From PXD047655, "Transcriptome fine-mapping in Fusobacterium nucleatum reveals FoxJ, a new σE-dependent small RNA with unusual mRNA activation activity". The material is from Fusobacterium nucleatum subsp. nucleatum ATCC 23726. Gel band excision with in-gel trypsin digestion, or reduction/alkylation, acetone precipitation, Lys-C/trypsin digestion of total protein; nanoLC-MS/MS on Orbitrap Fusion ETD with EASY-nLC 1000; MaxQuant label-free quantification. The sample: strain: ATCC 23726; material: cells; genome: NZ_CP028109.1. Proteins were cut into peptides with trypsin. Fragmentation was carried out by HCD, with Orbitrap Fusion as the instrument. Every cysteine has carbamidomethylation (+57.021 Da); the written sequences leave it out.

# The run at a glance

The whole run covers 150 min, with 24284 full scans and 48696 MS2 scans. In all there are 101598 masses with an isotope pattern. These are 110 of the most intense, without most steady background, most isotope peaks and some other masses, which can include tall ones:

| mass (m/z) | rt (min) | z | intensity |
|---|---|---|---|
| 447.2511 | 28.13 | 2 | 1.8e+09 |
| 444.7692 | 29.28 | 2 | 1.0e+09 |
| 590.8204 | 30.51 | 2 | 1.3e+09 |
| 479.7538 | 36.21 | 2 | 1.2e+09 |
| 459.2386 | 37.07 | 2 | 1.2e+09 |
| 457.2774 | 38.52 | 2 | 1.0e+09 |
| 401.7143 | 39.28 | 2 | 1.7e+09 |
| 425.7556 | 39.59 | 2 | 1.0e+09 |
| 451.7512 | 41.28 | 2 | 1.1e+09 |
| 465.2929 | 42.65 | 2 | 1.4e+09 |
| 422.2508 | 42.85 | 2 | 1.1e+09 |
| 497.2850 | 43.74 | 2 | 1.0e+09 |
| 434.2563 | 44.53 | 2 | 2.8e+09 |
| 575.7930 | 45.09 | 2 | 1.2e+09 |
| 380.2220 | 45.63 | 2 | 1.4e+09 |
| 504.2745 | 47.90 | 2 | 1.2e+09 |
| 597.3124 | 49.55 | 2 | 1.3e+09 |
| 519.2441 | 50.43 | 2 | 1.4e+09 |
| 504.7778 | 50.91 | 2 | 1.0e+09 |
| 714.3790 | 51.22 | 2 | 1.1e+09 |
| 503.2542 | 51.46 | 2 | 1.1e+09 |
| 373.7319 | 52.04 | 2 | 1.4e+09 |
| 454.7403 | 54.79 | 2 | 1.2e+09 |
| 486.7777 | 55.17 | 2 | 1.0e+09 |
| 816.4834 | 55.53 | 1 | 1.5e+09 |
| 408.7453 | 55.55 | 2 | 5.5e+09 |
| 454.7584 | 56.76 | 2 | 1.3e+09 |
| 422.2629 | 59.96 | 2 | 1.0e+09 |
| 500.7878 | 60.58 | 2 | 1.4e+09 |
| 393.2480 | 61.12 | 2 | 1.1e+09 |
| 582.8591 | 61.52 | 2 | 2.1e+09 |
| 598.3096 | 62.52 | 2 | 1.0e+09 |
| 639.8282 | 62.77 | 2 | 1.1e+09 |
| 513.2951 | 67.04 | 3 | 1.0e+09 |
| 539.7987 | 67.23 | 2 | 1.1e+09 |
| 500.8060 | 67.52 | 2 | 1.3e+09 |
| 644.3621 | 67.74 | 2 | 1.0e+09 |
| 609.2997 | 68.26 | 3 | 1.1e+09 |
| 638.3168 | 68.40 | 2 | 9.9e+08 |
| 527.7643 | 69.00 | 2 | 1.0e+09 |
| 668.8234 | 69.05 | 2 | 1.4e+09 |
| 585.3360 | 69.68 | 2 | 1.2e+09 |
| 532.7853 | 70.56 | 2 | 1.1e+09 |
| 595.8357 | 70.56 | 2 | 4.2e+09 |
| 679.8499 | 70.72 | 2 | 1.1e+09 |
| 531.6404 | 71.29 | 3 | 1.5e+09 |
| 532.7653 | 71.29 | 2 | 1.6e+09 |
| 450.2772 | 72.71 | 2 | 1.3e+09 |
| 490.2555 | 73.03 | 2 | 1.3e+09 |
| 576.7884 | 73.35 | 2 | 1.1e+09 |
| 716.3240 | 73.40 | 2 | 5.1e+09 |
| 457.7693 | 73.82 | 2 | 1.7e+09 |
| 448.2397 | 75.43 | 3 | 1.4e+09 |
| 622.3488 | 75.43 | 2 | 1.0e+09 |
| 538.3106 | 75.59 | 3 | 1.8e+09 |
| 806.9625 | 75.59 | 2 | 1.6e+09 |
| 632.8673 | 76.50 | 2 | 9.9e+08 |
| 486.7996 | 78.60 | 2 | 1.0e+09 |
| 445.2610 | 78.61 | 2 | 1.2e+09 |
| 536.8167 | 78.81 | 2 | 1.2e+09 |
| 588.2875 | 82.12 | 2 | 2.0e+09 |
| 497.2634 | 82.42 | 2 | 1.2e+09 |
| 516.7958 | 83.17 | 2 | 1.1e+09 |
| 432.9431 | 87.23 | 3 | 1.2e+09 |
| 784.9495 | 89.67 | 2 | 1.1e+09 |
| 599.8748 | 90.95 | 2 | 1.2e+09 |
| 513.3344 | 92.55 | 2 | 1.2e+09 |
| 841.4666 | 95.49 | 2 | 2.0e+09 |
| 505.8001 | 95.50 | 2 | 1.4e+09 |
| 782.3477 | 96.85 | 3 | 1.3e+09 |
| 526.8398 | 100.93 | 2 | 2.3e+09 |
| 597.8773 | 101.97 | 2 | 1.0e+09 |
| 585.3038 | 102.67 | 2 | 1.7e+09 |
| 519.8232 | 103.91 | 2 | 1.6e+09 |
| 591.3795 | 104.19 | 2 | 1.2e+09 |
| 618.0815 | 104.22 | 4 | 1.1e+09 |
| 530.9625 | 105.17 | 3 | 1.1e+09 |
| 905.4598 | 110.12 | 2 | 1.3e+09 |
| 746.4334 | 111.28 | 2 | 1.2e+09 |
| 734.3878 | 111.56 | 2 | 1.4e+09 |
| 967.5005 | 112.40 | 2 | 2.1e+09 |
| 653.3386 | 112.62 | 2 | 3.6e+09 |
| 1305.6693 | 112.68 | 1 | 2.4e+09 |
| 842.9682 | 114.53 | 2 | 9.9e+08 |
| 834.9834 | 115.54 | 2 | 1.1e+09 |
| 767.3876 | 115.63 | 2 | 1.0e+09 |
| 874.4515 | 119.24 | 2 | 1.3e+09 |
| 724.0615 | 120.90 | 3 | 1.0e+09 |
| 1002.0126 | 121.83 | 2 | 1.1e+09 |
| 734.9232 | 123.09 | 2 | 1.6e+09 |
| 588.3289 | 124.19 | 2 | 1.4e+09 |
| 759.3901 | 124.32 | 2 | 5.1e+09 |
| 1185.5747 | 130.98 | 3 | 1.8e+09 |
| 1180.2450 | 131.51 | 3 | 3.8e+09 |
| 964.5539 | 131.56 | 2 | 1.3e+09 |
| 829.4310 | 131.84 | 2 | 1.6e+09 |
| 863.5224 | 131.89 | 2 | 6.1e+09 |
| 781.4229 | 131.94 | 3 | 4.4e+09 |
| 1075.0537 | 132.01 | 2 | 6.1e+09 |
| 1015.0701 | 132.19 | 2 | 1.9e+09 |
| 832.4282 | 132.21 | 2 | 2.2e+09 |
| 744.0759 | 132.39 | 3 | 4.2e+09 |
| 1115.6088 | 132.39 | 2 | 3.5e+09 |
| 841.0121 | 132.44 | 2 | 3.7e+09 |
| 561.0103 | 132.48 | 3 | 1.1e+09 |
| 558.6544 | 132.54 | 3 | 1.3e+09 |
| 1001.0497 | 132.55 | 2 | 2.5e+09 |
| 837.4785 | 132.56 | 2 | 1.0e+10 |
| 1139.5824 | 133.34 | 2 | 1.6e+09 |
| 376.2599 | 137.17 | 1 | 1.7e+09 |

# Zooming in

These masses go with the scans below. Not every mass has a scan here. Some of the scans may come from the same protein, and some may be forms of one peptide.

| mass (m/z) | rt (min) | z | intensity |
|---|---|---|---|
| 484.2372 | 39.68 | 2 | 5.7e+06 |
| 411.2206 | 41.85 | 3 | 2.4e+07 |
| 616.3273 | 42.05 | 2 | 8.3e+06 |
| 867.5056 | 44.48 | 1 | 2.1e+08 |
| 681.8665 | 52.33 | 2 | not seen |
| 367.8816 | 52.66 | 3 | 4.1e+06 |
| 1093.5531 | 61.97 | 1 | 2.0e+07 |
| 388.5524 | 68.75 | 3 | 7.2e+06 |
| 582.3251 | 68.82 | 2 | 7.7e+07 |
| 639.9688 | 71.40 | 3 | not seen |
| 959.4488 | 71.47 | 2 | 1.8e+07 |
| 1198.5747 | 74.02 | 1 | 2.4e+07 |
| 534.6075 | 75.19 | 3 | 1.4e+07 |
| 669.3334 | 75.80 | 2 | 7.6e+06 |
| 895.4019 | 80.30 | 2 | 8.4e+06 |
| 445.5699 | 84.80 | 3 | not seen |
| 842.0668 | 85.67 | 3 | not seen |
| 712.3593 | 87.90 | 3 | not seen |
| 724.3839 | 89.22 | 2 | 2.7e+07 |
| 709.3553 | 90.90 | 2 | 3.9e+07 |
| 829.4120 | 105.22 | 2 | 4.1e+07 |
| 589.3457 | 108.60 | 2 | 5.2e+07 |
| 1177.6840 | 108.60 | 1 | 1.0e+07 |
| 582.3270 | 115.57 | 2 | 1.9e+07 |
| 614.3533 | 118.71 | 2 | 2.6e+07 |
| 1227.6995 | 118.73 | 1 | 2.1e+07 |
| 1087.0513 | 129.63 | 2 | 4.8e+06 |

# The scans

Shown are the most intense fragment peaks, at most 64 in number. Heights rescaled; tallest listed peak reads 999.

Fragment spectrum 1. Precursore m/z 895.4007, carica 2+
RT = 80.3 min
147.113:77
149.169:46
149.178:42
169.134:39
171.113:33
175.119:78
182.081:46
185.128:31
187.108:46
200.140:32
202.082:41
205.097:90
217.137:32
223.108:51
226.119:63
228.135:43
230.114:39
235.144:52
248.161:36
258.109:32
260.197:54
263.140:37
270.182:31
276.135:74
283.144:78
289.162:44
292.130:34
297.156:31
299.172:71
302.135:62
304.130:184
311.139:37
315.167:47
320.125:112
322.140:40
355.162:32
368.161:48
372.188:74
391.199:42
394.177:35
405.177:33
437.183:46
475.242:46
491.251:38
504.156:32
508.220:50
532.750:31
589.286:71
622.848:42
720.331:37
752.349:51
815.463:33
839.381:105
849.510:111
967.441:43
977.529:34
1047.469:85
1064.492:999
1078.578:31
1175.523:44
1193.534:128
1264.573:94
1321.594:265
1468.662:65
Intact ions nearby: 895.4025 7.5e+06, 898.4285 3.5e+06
Interpreted peaks: 175.119 [y1 +R], 289.162 [y2 +N], 475.242 [y3 +W], 589.286 [y4 +N], 752.349 [y5 +Y], 839.381 [y6 +S], 967.441 [y7 +Q], 1064.492 [y8 +P], 532.750 [y8^2+], 1193.534 [y9 +E], 1264.573 [y10 +A], 1321.594 [y11 +G], 1468.662 [y12 +F], 322.140 [b3 +ASY], 1047.469 [y8-17], 1175.523 [y9-18], 304.130 [b3-18], 508.220 [b5-18], 205.097 [internal FG], 226.119 [internal PQ], 258.109 [internal GAE], 276.135 [internal FGA], 283.144 [internal YF-28], 311.139 [internal YF], 355.162 [internal EPQ], 368.161 [internal YFG], 405.177 [internal FGAE]
Possible identities:
1) ASYFGAEPQSYNWNR, 0.99
From: Cyclically-permuted mutarotase family protein (HMPREF0397_0509, D5RBC4)

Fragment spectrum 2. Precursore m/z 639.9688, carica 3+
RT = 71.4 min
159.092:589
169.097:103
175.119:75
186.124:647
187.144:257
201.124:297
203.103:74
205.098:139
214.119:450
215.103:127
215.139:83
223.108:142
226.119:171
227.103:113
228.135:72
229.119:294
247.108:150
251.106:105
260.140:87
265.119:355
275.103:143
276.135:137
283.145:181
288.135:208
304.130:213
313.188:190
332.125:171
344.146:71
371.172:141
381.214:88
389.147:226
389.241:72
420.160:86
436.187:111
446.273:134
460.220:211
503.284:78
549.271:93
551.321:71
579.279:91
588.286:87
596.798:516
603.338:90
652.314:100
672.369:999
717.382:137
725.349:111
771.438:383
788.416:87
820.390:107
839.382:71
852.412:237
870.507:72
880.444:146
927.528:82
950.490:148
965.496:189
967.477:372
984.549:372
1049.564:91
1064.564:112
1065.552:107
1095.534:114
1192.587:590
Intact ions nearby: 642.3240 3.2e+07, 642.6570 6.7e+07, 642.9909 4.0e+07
Against scan 1, the neutral mass is about 128.10 Da heavier. Shifted by that mass: scan 1's y3 to 603.338 (y4 here), y4 to 717.382 (y5 here), y5 to 880.444 (y6 here), y6 to 967.477 (y7 here), y7 to 1095.534 (y8 here).
Interpreted peaks: 603.338 [y4], 717.382 [y5 +N], 880.444 [y6 +Y], 967.477 [y7 +S], 1095.534 [y8 +Q], 1192.587 [y9 +P], 596.798 [y9^2+], 725.349 [y12^2+ +GAE], 588.286 [y9-17^2+], 652.314 [y10-18^2+], 304.130 [b3-18], 276.135 [internal FGA], 159.092 [imm(W)]
Possible identities:
1) ASYFGAEPQSYNWNRK, 0.90
From: Cyclically-permuted mutarotase family protein (HMPREF0397_0509, D5RBC4)

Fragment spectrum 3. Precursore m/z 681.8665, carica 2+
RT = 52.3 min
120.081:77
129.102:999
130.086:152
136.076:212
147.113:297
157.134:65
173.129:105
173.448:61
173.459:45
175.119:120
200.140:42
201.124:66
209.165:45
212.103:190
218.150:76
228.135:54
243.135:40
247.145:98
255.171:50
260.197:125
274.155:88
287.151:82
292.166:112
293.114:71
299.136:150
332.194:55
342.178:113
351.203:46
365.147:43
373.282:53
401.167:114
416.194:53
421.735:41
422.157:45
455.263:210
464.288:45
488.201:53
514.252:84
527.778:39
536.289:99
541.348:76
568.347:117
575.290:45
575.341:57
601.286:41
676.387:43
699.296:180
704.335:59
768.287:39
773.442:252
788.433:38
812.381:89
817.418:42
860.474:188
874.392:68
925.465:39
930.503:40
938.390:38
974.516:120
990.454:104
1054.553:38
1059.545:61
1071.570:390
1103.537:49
Interpreted peaks: 147.113 [y1 +K], 260.197 [y2 +I], 373.282 [y3 +I], 575.341 [y5 +SD], 676.387 [y6 +T], 773.442 [y7 +P], 860.474 [y8 +S], 974.516 [y9 +N], 1071.570 [y10 +P], 536.289 [y10^2+], 292.166 [b2 +KY], 990.454 [b9], 1103.537 [b10 +I], 129.102 [y1-18], 130.086 [y1-17], 421.735 [y8-18^2+], 1054.553 [y10-17], 527.778 [y10-17^2+], 274.155 [b2-18], 299.136 [internal PNS], 401.167 [internal PTSD], 514.252 [internal PTSDI], 136.076 [imm(Y)]
Possible identities:
1) KYPNSPTSDIIK, 0.99
From: Tetratricopeptide repeat protein (HMPREF0397_1322, D5RDN7)

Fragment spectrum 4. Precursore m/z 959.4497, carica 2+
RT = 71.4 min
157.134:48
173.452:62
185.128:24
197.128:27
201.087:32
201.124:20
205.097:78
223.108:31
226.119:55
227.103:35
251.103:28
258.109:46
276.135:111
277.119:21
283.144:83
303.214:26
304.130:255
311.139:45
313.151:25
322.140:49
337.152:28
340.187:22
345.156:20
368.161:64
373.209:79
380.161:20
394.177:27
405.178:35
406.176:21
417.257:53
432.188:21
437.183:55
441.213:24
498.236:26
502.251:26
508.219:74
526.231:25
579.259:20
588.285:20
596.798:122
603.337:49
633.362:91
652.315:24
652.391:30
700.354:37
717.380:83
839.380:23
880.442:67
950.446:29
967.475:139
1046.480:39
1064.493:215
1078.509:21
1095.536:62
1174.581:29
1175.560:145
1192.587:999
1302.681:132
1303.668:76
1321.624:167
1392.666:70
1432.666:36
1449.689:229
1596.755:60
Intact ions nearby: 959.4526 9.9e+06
The same neutral mass as scan 2, in a different charge state and at about the same time. The peaks in common include that scan's y4, y5, y6, y7, y8, y9 and y9^2+.
Interpreted peaks: 303.214 [y2 +RK], 417.257 [y3 +N], 603.337 [y4 +W], 717.380 [y5 +N], 880.442 [y6 +Y], 967.475 [y7 +S], 1095.536 [y8 +Q], 1192.587 [y9 +P], 596.798 [y9^2+], 1321.624 [y10 +E], 1392.666 [y11 +A], 1449.689 [y12 +G], 1596.755 [y13 +F], 322.140 [b3 +ASY], 526.231 [b5 +FG], 700.354 [y5-17], 1078.509 [y8-17], 1174.581 [y9-18], 1175.560 [y9-17], 588.285 [y9-17^2+], 652.315 [y10-18^2+], 1432.666 [y12-17], 304.130 [b3-18], 508.219 [b5-18], 579.259 [b6-18], 498.236 [a5], 950.446 [precursor-18^2+], 201.087 [internal AE], 205.097 [internal FG], 223.108 [internal SY-28], 226.119 [internal PQ], 227.103 [internal EP], 251.103 [internal SY], 258.109 [internal GAE], 276.135 [internal FGA], 283.144 [internal YF-28], 311.139 [internal YF], 313.151 [internal PQS], 368.161 [internal YFG], 405.178 [internal FGAE]
Possible identities:
1) ASYFGAEPQSYNWNRK, 0.99
From: Cyclically-permuted mutarotase family protein (HMPREF0397_0509, D5RBC4)

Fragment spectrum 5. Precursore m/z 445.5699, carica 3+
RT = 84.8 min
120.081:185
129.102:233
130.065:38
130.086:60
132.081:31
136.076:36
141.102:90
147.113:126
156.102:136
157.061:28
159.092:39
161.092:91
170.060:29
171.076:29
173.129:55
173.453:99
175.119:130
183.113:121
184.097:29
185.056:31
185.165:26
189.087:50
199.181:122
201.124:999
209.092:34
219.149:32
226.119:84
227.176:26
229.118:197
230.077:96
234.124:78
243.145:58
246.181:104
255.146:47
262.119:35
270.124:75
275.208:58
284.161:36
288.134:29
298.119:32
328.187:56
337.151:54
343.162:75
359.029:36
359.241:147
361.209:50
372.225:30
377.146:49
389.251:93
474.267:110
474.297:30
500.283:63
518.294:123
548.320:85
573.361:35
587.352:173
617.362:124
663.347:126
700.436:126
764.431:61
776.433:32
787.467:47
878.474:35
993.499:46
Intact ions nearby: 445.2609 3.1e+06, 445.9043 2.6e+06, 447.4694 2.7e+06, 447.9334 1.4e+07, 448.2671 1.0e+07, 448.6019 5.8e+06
Interpreted peaks: 147.113 [y1 +K], 275.208 [y2 +K], 389.251 [y3 +N], 518.294 [y4 +E], 617.362 [y5 +V], 764.431 [y6 +F], 878.474 [y7 +N], 993.499 [y8 +D], 229.118 [b2 +DI], 129.102 [y1-18], 130.086 [y1-17], 372.225 [y3-17], 500.283 [y4-18], 201.124 [a2], 343.162 [internal LDN], 377.146 [internal DNF], 120.081 [imm(F)]
Possible identities:
1) DILDNFVENKK, 0.99
From: Tetratricopeptide repeat protein (HMPREF0397_1322, D5RDN7)

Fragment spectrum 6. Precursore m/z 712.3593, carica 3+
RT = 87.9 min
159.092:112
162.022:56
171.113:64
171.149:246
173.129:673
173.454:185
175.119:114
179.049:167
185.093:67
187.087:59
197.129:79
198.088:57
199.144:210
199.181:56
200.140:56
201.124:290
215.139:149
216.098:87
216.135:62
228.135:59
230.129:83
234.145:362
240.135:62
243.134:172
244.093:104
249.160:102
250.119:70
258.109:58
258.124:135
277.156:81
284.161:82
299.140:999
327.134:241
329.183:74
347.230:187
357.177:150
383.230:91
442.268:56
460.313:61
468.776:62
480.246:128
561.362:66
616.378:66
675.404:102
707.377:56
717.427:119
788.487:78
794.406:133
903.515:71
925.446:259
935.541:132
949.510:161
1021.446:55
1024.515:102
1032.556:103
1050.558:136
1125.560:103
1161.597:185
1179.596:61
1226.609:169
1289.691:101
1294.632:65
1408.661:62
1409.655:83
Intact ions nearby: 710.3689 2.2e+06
Interpreted peaks: 234.145 [y2 +SK], 347.230 [y3 +I], 460.313 [y4 +L], 561.362 [y5 +T], 675.404 [y6 +N], 788.487 [y7 +I], 903.515 [y8 +D], 1032.556 [y9 +E], 1161.597 [y10 +E], 1289.691 [y11 +K], 327.134 [b2 +YY], 216.135 [y2-18], 299.140 [a2], 329.183 [internal INT], 357.177 [internal LEN], 442.268 [internal INTL]
Possible identities:
1) YYLENYKEEDINTLISK, 0.99
From: Tetratricopeptide repeat protein (HMPREF0397_1322, D5RDN7)

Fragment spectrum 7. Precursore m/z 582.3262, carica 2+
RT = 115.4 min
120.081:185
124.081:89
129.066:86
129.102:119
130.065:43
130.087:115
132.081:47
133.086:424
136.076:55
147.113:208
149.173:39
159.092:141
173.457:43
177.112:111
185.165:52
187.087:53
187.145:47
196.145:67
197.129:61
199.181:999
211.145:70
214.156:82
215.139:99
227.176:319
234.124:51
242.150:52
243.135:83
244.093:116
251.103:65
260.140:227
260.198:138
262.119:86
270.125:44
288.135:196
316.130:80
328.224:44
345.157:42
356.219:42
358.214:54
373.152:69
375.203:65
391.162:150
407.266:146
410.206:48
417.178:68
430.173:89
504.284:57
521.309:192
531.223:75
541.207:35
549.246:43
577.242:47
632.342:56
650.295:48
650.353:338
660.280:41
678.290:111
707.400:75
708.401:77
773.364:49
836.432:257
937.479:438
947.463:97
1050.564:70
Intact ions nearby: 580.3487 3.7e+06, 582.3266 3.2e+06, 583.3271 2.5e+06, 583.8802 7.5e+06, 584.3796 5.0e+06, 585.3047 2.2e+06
Interpreted peaks: 147.113 [y1 +K], 260.198 [y2 +L], 407.266 [y3 +F], 521.309 [y4 +N], 650.353 [y5 +E], 836.432 [y6 +W], 937.479 [y7 +T], 1050.564 [y8 +L], 227.176 [b2 +LL], 328.224 [b3 +T], 129.102 [y1-18], 130.087 [y1-17], 504.284 [y4-17], 632.342 [y5-18], 410.206 [y6-17^2+], 199.181 [a2], 187.145 [internal LT-28], 197.129 [internal LT-18], 215.139 [internal LT], 234.124 [internal NF-28], 244.093 [internal EN], 260.140 [internal TW-28], 262.119 [internal NF], 270.125 [internal TW-18], 288.135 [internal TW], 316.130 [internal WE], 373.152 [internal ENF-18], 375.203 [internal NFL], 391.162 [internal ENF], 417.178 [internal TWE], 430.173 [internal WEN], 531.223 [internal TWEN], 577.242 [internal WENF], 120.081 [imm(F)], 159.092 [imm(W)]
Possible identities:
1) LLTWENFLK, 0.99
From: Tetratricopeptide repeat protein (HMPREF0397_1322, D5RDN7)

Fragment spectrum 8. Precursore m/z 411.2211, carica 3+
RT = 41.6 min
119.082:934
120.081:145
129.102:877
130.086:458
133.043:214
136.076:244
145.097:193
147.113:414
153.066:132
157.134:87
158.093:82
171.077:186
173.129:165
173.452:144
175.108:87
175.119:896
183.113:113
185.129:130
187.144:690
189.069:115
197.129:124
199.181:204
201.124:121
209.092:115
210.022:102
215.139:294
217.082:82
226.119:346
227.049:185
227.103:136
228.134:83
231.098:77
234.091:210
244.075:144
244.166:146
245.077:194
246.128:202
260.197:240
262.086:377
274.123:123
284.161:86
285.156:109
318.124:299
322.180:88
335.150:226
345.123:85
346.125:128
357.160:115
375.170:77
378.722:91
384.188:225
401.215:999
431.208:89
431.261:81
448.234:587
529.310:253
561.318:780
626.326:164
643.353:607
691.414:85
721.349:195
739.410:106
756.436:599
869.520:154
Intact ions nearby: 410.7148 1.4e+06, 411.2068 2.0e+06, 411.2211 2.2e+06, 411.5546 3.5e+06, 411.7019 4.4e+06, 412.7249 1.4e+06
Interpreted peaks: 175.119 [y1 +R], 401.215 [y3 +PE], 529.310 [y4 +K], 643.353 [y5 +N], 322.180 [y5^2+], 756.436 [y6 +L], 378.722 [y6^2+], 869.520 [y7 +L], 262.086 [b2 +TC], 158.093 [y1-17], 384.188 [y3-17], 626.326 [y5-17], 739.410 [y6-17], 244.075 [b2-18], 345.123 [b3-18], 234.091 [a2], 357.160 [internal CTL-18], 375.170 [internal CTL], 133.043 [imm(C(cam))]
Possible identities:
1) TCTLLNKPER, 0.99
From: Hypoxanthine phosphoribosyltransferase (hpt, D5RFY7)

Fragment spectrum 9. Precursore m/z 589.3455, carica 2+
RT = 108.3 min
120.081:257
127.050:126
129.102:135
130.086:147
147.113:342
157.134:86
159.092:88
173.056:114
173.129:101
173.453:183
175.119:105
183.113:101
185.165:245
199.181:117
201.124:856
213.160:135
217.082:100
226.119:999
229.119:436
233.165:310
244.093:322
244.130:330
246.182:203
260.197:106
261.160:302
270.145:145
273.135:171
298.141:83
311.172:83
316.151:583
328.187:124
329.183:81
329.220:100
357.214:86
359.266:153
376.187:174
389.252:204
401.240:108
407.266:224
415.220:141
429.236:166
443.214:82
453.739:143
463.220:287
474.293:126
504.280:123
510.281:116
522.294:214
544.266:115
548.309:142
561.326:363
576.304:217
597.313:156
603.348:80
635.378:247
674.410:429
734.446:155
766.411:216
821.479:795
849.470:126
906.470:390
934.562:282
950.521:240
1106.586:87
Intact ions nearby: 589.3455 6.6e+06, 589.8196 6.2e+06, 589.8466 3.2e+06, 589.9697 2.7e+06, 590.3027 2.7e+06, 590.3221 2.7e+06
Interpreted peaks: 147.113 [y1 +K], 246.182 [y2 +V], 359.266 [y3 +L], 474.293 [y4 +D], 561.326 [y5 +S], 674.410 [y6 +L], 821.479 [y7 +F], 934.562 [y8 +I], 244.130 [b3 +GSV], 357.214 [b4 +I], 504.280 [b5 +F], 129.102 [y1-18], 130.086 [y1-17], 127.050 [b2-18], 226.119 [b3-18], 329.220 [a4], 298.141 [internal LSD-18], 316.151 [internal LSD], 328.187 [internal DLV], 415.220 [internal SDLV], 429.236 [internal LSDL], 463.220 [internal FLSD], 120.081 [imm(F)]
Possible identities:
1) GSVIFLSDLVK, 0.99
From: Hypoxanthine phosphoribosyltransferase (hpt, D5RFY7)
Probably co-isolated: VETDVLDFLK/2 at m/z 589.82, with 229.119 [b2], 260.197 [y2], 407.266 [y3], 522.294 [y4], 544.266 [b5], 635.378 [y5], 734.446 [y6], 849.470 [y7], 950.521 [y8]

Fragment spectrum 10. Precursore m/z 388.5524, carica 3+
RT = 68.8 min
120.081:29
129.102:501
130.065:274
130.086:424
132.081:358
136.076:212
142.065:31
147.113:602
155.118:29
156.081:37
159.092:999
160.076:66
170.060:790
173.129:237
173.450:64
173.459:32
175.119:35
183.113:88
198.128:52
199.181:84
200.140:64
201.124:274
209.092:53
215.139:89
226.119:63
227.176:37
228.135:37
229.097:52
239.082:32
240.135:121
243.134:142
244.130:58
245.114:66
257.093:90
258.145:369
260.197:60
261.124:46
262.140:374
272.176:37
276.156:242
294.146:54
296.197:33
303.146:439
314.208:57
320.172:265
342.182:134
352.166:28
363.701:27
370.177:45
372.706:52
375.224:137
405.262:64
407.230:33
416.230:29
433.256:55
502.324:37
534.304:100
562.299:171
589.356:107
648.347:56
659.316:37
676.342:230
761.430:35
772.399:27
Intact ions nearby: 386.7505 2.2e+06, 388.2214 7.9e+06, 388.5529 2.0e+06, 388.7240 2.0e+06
Interpreted peaks: 147.113 [y1 +K], 262.140 [y2 +D], 375.224 [y3 +I], 320.172 [b2 +YR], 433.256 [b3 +I], 562.299 [b4 +E], 676.342 [b5 +N], 129.102 [y1-18], 130.086 [y1-17], 244.130 [y2-18], 245.114 [y2-17], 303.146 [b2-17], 416.230 [b3-17], 659.316 [b5-17], 772.399 [b6-17], 405.262 [a3], 534.304 [a4], 648.347 [a5], 136.076 [imm(Y)]
Possible identities:
1) YRIENLIDK, 0.99
From: Hypoxanthine phosphoribosyltransferase (hpt, D5RFY7)

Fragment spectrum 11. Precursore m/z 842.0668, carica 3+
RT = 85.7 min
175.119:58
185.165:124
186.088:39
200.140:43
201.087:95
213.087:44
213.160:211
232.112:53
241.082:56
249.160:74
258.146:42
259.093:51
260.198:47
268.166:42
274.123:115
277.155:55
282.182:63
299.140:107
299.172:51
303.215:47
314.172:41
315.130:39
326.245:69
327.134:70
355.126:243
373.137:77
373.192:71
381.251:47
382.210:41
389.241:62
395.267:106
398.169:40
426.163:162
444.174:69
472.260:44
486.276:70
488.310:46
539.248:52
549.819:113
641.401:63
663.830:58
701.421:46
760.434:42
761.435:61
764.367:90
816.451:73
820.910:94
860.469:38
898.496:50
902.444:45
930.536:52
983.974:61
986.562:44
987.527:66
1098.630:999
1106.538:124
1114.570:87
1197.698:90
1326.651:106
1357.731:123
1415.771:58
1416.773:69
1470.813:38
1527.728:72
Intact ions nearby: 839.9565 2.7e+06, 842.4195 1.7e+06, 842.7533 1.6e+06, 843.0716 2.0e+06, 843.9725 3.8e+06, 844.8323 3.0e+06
Interpreted peaks: 260.198 [y2 +LK], 761.435 [y6], 898.496 [y7 +H], 1114.570 [y9 +SE], 1326.651 [y11 +PD], 663.830 [y11^2+], 1527.728 [y14 +GGS], 764.367 [y14^2+], 820.910 [y15^2+ +L], 902.444 [y16^2+ +Y], 983.974 [y17^2+ +Y], 259.093 [b2 +EE], 373.137 [b3 +N], 444.174 [b4 +A], 241.082 [b2-18], 355.126 [b3-18], 426.163 [b4-18], 539.248 [b5-18], 299.172 [internal NAI], 315.130 [internal ENA]
Possible identities:
1) EENAIYYLGGSPDSEHMRDVLK picked at isotope +1, 0.99
From: Cyclically-permuted mutarotase family protein (HMPREF0397_0509, D5RBC4)

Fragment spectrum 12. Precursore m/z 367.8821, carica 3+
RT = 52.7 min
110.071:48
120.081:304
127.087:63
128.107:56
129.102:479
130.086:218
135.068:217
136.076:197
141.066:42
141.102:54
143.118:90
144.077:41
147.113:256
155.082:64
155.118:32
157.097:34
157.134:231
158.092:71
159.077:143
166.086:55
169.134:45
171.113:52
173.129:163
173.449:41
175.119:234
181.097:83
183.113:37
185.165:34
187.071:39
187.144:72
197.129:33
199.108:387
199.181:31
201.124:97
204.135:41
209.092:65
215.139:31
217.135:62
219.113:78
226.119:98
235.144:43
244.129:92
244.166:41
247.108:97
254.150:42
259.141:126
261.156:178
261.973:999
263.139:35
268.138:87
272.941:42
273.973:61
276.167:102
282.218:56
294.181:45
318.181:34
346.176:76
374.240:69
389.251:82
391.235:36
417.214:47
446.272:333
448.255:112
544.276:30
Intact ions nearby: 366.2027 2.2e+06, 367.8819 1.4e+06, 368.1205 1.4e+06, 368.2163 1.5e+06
Interpreted peaks: 147.113 [y1 +K], 261.156 [y2 +N], 374.240 [y3 +I], 129.102 [y1-18], 130.086 [y1-17], 244.129 [y2-17], 226.119 [b2-17]
Possible identities:
1) KNKEEVINK, 0.20
2) KNDKELINK, 0.15
The evidence is split between these peptides.
From: Tetratricopeptide repeat protein (HMPREF0397_1322, D5RDN7), if the peptide is right

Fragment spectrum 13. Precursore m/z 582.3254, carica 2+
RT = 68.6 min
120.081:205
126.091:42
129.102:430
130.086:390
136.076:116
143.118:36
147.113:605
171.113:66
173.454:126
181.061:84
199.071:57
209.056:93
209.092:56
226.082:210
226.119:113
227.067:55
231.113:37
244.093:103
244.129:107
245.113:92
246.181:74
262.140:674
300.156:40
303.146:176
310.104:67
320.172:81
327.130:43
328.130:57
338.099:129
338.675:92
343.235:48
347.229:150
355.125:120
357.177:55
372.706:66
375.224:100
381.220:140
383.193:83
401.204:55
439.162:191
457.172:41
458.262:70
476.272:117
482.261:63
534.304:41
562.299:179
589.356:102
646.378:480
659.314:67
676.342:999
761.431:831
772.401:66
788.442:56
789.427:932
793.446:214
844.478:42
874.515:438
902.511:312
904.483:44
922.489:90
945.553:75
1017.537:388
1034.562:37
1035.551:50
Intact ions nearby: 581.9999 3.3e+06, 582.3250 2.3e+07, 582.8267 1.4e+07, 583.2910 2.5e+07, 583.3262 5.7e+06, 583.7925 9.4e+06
The same neutral mass as scan 10, in a different charge state and at about the same time. The peaks in common include that scan's b2, b4, b5, y1, y2 and y3.
Interpreted peaks: 147.113 [y1 +K], 262.140 [y2 +D], 375.224 [y3 +I], 844.478 [y7], 320.172 [b2 +YR], 562.299 [b4 +IE], 676.342 [b5 +N], 338.675 [b5^2+], 789.427 [b6 +L], 902.511 [b7 +I], 1017.537 [b8 +D], 129.102 [y1-18], 130.086 [y1-17], 244.129 [y2-18], 245.113 [y2-17], 303.146 [b2-17], 659.314 [b5-17], 772.401 [b6-17], 534.304 [a4], 761.431 [a6], 874.515 [a7], 357.177 [internal IEN], 136.076 [imm(Y)]
Possible identities:
1) YRIENLIDK, 0.99
From: Hypoxanthine phosphoribosyltransferase (hpt, D5RFY7)
Probably co-isolated: ENEFGLETVK/2 at m/z 583.29, with 244.093 [b2], 246.181 [y2], 347.229 [y3], 476.272 [y4], 589.356 [y5], 646.378 [y6], 793.446 [y7], 922.489 [y8]

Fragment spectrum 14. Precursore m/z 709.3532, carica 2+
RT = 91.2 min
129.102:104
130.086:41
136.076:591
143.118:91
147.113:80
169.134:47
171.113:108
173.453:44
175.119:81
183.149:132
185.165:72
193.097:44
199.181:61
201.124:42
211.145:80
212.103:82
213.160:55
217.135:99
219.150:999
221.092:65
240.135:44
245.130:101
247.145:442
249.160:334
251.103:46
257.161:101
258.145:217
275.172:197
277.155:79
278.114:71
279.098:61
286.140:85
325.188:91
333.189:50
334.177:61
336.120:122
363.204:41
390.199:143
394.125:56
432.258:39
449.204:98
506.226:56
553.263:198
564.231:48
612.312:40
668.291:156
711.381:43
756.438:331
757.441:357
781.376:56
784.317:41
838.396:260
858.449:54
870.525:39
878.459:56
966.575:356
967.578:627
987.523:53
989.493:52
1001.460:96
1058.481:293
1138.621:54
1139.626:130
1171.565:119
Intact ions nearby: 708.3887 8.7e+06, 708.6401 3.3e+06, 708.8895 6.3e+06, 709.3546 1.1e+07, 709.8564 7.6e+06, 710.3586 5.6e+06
Interpreted peaks: 147.113 [y1 +K], 275.172 [y2 +Q], 390.199 [y3 +D], 553.263 [y4 +Y], 668.291 [y5 +D], 781.376 [y6 +L], 838.396 [y7 +G], 1001.460 [y8 +Y], 1058.481 [y9 +G], 1171.565 [y10 +I], 247.145 [b2 +FV], 129.102 [y1-18], 130.086 [y1-17], 257.161 [y2-18], 258.145 [y2-17], 219.150 [a2], 143.118 [internal IG-28], 171.113 [internal IG], 185.165 [internal VI-28], 193.097 [internal GY-28], 213.160 [internal VI], 221.092 [internal GY], 251.103 [internal DY-28], 278.114 [internal GYG], 279.098 [internal DY], 286.140 [internal GLD], 394.125 [internal DYD], 136.076 [imm(Y)]
Possible identities:
1) FVIGYGLDYDQK, 0.99
From: Hypoxanthine phosphoribosyltransferase (hpt, D5RFY7)
Probably co-isolated: IYGDPLPNIVSAR/2 at m/z 707.89, with 175.119 [y1], 277.155 [b2], 333.189 [y3], 334.177 [b3], 432.258 [y4], 449.204 [b4], 756.438 [y7], 966.575 [y9], 1138.621 [y11]

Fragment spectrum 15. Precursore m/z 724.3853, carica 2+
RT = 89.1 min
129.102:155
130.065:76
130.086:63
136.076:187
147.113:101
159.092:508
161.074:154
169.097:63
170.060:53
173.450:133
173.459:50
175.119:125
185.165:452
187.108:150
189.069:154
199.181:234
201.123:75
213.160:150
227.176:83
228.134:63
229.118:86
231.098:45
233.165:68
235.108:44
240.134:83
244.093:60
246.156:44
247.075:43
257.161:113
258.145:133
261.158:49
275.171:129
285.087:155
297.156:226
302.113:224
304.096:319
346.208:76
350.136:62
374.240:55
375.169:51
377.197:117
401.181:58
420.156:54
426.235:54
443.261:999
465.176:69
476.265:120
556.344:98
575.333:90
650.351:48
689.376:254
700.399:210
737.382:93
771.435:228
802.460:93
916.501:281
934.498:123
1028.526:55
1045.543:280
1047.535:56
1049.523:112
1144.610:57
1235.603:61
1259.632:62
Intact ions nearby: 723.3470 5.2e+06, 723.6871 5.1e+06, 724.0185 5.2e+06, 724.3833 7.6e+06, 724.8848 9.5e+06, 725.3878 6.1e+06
Interpreted peaks: 147.113 [y1 +K], 275.171 [y2 +Q], 346.208 [y3 +A], 443.261 [y4 +P], 556.344 [y5 +L], 700.399 [y7 +GS], 771.435 [y8 +A], 934.498 [y9 +Y], 1049.523 [y10 +D], 1235.603 [y11 +W], 213.160 [b2 +LV], 129.102 [y1-18], 130.086 [y1-17], 257.161 [y2-18], 258.145 [y2-17], 426.235 [y4-17], 185.165 [a2], 169.097 [internal PA], 201.123 [internal SL], 235.108 [internal YA], 297.156 [internal PAQ], 302.113 [internal WD], 350.136 [internal DYA], 401.181 [internal VWD], 465.176 [internal WDY], 136.076 [imm(Y)], 159.092 [imm(W)]
Possible identities:
1) LVWDYAGSLPAQK, 0.99
From: Cyclically-permuted mutarotase family protein (HMPREF0397_0509, D5RBC4)

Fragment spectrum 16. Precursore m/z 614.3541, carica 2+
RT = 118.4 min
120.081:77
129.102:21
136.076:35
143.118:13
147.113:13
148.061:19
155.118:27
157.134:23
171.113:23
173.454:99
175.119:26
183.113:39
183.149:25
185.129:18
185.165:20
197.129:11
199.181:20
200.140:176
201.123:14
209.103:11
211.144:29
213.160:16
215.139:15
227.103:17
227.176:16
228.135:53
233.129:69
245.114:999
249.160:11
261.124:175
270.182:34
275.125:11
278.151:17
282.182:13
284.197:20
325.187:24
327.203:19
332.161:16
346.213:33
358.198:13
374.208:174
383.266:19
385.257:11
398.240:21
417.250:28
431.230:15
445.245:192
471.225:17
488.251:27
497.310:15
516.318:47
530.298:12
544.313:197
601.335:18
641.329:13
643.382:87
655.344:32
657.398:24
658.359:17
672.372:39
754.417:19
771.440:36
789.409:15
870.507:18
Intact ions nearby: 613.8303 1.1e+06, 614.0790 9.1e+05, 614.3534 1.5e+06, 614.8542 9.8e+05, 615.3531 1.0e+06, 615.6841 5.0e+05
Interpreted peaks: 148.061 [y1 +E], 245.114 [y2 +P], 358.198 [y3 +I], 228.135 [b2 +NL], 325.187 [b3 +P], 488.251 [b4 +Y], 601.335 [b5 +I], 672.372 [b6 +A], 771.440 [b7 +V], 870.507 [b8 +V], 227.103 [y2-18], 471.225 [b4-17], 655.344 [b6-17], 754.417 [b7-17], 200.140 [a2], 143.118 [internal AV-28], 157.134 [internal IA-28], 171.113 [internal AV], 183.149 [internal LP-28], 185.129 [internal IA], 185.165 [internal VI-28], 211.144 [internal LP], 213.160 [internal VI], 233.129 [internal PY-28], 261.124 [internal PY], 270.182 [internal AVV], 284.197 [internal IAV], 374.208 [internal LPY], 383.266 [internal IAVV], 445.245 [internal PYIA], 544.313 [internal PYIAV], 643.382 [internal PYIAVV], 136.076 [imm(Y)]
Possible identities:
1) NLPYIAVVIPE, 0.99
From: Hypoxanthine phosphoribosyltransferase (hpt, D5RFY7)

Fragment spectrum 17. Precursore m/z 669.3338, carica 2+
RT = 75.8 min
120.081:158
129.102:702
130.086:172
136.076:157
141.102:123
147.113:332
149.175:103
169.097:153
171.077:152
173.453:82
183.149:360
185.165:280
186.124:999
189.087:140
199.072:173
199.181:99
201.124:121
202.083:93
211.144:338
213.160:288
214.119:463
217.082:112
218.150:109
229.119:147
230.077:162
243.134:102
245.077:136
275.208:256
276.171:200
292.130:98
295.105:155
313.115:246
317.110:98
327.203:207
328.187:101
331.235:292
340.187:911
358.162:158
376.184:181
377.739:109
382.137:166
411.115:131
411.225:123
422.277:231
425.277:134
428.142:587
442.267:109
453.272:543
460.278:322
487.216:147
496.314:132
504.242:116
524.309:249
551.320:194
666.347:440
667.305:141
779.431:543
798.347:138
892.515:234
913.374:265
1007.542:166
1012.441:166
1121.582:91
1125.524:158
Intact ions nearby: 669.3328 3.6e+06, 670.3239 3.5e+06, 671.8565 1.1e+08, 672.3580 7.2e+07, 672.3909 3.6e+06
Interpreted peaks: 147.113 [y1 +K], 275.208 [y2 +K], 422.277 [y3 +F], 551.320 [y4 +E], 666.347 [y5 +D], 779.431 [y6 +L], 892.515 [y7 +L], 1007.542 [y8 +D], 1121.582 [y9 +N], 217.082 [b2 +ES], 129.102 [y1-18], 130.086 [y1-17], 199.072 [b2-18], 313.115 [b3-18], 428.142 [b4-18], 189.087 [a2], 317.110 [internal SND], 358.162 [internal LDE], 120.081 [imm(F)]
Possible identities:
1) ESNDLLDEFKK, 0.99
From: Tetratricopeptide repeat protein (HMPREF0397_1322, D5RDN7)

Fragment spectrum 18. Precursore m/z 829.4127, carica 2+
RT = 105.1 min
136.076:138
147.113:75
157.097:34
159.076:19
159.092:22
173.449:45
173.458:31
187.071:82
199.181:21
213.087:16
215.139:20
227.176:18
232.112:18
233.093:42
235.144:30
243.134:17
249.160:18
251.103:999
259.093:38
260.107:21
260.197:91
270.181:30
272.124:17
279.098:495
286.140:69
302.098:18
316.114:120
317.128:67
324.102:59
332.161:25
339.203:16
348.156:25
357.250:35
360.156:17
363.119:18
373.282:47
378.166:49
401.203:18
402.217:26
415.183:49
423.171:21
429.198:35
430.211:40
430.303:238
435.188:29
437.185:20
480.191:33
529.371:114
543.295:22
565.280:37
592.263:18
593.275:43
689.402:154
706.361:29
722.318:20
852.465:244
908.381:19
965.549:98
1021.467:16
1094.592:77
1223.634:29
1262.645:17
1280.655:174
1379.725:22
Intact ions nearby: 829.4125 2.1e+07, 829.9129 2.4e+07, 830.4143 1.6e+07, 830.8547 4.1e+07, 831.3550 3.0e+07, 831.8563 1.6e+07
Interpreted peaks: 147.113 [y1 +K], 260.197 [y2 +L], 373.282 [y3 +L], 430.303 [y4 +G], 529.371 [y5 +V], 689.402 [y6 +C], 852.465 [y7 +Y], 965.549 [y8 +I], 1094.592 [y9 +E], 1223.634 [y10 +E], 1280.655 [y11 +G], 1379.725 [y12 +V], 279.098 [b2 +DY], 378.166 [b3 +V], 435.188 [b4 +G], 1262.645 [y11-18], 360.156 [b3-18], 251.103 [a2], 157.097 [internal VG], 159.076 [internal GE-28], 187.071 [internal GE], 199.181 [internal LL-28], 215.139 [internal EI-28], 227.176 [internal LL], 232.112 [internal CV-28], 243.134 [internal EI], 259.093 [internal EE], 260.107 [internal CV], 270.181 [internal VGL], 286.140 [internal VGE], 316.114 [internal GEE], 317.128 [internal CVG], 324.102 [internal YC], 415.183 [internal VGEE], 423.171 [internal YCV], 429.198 [internal GEEI], 430.211 [internal CVGL], 437.185 [internal IYC], 480.191 [internal YCVG], 136.076 [imm(Y)]
Possible identities:
1) DYVGEEIYCVGLLK, 0.99
From: Hypoxanthine phosphoribosyltransferase (hpt, D5RFY7)

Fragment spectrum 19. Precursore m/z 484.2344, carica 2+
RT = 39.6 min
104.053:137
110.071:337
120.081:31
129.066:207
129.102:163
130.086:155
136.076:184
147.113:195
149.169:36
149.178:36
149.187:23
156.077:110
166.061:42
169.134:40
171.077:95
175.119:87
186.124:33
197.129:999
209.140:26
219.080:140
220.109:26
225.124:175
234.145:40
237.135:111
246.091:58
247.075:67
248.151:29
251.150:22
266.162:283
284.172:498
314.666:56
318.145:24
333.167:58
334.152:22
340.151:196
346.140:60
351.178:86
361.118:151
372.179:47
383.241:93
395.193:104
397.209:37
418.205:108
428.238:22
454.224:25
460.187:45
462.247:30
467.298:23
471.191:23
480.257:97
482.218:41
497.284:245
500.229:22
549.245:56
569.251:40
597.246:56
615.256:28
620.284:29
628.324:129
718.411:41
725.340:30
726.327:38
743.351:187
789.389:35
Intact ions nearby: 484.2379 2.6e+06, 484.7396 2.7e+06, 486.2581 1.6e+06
Interpreted peaks: -
Possible identities: unassigned

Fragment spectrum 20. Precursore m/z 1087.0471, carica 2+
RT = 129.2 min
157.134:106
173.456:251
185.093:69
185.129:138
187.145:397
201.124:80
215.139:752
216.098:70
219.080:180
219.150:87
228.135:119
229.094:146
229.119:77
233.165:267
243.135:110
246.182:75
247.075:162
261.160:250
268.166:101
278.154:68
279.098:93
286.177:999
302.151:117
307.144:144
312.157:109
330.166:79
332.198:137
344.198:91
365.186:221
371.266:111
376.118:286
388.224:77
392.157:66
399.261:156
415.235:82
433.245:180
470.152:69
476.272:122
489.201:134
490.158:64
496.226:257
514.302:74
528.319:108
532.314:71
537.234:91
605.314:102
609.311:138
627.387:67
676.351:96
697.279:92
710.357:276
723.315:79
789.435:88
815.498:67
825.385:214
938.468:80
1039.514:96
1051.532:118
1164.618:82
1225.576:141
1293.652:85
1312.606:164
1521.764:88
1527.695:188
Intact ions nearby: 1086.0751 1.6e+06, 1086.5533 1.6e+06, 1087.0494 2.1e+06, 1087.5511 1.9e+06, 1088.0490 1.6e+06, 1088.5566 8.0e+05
Interpreted peaks: 246.182 [y2 +VK], 476.272 [y4 +TE], 605.314 [y5 +E], 676.351 [y6 +A], 789.435 [y7 +L], 1051.532 [y9 +FD], 1164.618 [y10 +I], 1293.652 [y11 +E], 1521.764 [y13 +DL], 261.160 [b2 +FL], 233.165 [a2]
Possible identities:
1) FLNNYDLEIFDLAETEVK, 0.90
From: Tetratricopeptide repeat protein (HMPREF0397_1322, D5RDN7)
Probably co-isolated: TLAIFVSQSGETIDTLMSMK/2 at m/z 1086.55, with 215.139 [b2], 278.154 [y2], 286.177 [b3], 365.186 [y3], 399.261 [b4], 496.226 [y4], 609.311 [y5], 710.357 [y6], 825.385 [y7], 938.468 [y8], 1039.514 [y9], 1225.576 [y11], 1312.606 [y12], 1527.695 [y14]

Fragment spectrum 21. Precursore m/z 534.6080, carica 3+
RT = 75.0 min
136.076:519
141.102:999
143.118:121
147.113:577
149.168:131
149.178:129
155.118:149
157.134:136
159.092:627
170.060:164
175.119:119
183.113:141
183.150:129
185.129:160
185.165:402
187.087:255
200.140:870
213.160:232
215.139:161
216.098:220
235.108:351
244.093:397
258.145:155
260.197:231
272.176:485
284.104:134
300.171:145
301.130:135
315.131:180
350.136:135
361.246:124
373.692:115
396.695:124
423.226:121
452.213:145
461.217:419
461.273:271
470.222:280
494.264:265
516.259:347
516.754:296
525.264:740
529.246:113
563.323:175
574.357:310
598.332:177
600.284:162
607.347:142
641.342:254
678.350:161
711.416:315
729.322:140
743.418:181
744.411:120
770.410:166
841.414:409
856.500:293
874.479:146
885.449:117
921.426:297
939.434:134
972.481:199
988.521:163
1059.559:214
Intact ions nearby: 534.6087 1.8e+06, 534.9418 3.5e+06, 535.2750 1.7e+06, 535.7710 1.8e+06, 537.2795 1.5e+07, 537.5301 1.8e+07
Interpreted peaks: 147.113 [y1 +K], 260.197 [y2 +L], 461.273 [y4 +SN], 574.357 [y5 +L], 711.416 [y6 +H], 874.479 [y7 +Y], 988.521 [y8 +N], 1059.559 [y9 +A], 300.171 [b2 +LW], 272.176 [a2], 315.131 [internal NEA], 136.076 [imm(Y)], 159.092 [imm(W)]
Possible identities:
1) LWNEANYHLSNLK, 0.99
From: Cyclically-permuted mutarotase family protein (HMPREF0397_0509, D5RBC4)

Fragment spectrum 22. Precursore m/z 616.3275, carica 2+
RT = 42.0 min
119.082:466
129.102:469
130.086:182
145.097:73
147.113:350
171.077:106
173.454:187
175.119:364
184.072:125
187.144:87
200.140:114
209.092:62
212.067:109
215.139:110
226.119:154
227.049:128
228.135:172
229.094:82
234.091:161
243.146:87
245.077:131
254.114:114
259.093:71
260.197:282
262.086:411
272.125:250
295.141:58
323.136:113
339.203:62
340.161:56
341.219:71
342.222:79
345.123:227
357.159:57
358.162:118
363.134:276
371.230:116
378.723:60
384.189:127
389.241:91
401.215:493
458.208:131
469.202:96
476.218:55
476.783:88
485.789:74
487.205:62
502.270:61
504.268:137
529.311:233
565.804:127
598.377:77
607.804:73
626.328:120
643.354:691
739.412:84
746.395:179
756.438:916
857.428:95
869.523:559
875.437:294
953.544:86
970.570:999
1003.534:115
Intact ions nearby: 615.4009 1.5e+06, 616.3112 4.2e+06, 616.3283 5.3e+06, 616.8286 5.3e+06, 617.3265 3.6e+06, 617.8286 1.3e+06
The same neutral mass as scan 8, in a different charge state and at about the same time. Shared peaks include scan 8's b2, y1, y3, y4, y5, y6, y6^2+ and y7.
Interpreted peaks: 175.119 [y1 +R], 401.215 [y3 +PE], 529.311 [y4 +K], 643.354 [y5 +N], 756.438 [y6 +L], 378.723 [y6^2+], 869.523 [y7 +L], 970.570 [y8 +T], 485.789 [y8^2+], 565.804 [y9^2+ +C], 262.086 [b2 +TC], 363.134 [b3 +T], 476.218 [b4 +L], 384.189 [y3-17], 626.328 [y5-17], 739.412 [y6-17], 953.544 [y8-17], 476.783 [y8-18^2+], 345.123 [b3-18], 458.208 [b4-18], 234.091 [a2], 187.144 [internal TL-28], 200.140 [internal LN-28], 215.139 [internal TL], 228.135 [internal LN], 243.146 [internal NK], 341.219 [internal LLN]
Possible identities:
1) TCTLLNKPER, 0.99
From: Hypoxanthine phosphoribosyltransferase (hpt, D5RFY7)
Probably co-isolated: NNKEEIDELK/2 at m/z 616.31, with 147.113 [y1], 229.094 [b2], 260.197 [y2], 389.241 [y3], 504.268 [y4], 746.395 [y6], 875.437 [y7], 1003.534 [y8]

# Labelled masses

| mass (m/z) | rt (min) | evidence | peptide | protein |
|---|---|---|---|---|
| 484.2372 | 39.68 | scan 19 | unknown | - |
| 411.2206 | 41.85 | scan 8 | TCTLLNKPER | hpt |
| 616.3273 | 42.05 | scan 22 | TCTLLNKPER | hpt |
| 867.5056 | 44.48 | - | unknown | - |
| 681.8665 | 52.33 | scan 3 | KYPNSPTSDIIK | Tetratricopeptide repeat protein (D5RDN7) |
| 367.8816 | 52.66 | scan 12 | KNKEEVINK (only a guess) | Tetratricopeptide repeat protein (D5RDN7), if the peptide is right |
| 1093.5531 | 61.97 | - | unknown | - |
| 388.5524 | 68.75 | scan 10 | YRIENLIDK | hpt |
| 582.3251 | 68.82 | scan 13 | YRIENLIDK | hpt |
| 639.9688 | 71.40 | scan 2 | ASYFGAEPQSYNWNRK | Cyclically-permuted mutarotase family protein (D5RBC4) |
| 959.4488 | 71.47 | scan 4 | ASYFGAEPQSYNWNRK | Cyclically-permuted mutarotase family protein (D5RBC4) |
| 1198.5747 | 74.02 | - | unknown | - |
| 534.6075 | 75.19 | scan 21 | LWNEANYHLSNLK | Cyclically-permuted mutarotase family protein (D5RBC4) |
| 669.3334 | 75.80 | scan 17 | ESNDLLDEFKK | Tetratricopeptide repeat protein (D5RDN7) |
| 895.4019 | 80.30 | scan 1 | ASYFGAEPQSYNWNR | Cyclically-permuted mutarotase family protein (D5RBC4) |
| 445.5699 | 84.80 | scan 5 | DILDNFVENKK | Tetratricopeptide repeat protein (D5RDN7) |
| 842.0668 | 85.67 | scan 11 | EENAIYYLGGSPDSEHMRDVLK picked at isotope +1 | Cyclically-permuted mutarotase family protein (D5RBC4) |
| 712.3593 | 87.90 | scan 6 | YYLENYKEEDINTLISK | Tetratricopeptide repeat protein (D5RDN7) |
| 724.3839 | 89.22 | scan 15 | LVWDYAGSLPAQK | Cyclically-permuted mutarotase family protein (D5RBC4) |
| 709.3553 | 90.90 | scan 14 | FVIGYGLDYDQK | hpt |
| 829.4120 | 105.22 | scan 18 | DYVGEEIYCVGLLK | hpt |
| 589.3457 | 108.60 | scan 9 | GSVIFLSDLVK | hpt |
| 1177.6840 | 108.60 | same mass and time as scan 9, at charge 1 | GSVIFLSDLVK | hpt |
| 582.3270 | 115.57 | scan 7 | LLTWENFLK | Tetratricopeptide repeat protein (D5RDN7) |
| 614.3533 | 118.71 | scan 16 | NLPYIAVVIPE | hpt |
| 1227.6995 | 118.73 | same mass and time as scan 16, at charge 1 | NLPYIAVVIPE | hpt |
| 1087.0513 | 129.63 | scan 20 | FLNNYDLEIFDLAETEVK | Tetratricopeptide repeat protein (D5RDN7) |

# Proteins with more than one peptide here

- Scans 1, 2, 4, 11, 15 and 21: 5 peptides of Cyclically-permuted mutarotase family protein (HMPREF0397_0509, D5RBC4). These scans cover residues 32-44, 120-141, 288-300 and 309-324 of its 382 residues.
- Scans 3, 5, 6, 7, 17 and 20: 6 peptides of Tetratricopeptide repeat protein (HMPREF0397_1322, D5RDN7). These scans cover residues 41-51, 114-131, 183-191, 300-310 and 502-530 of its 539 residues. Scan 12 may belong here too.
- Scans 8, 9, 10, 13, 14, 16, 18 and 22: 6 peptides of Hypoxanthine phosphoribosyltransferase (hpt, D5RFY7). These scans cover residues 3-11, 28-52, 124-133, 151-162 and 165-175 of its 175 residues.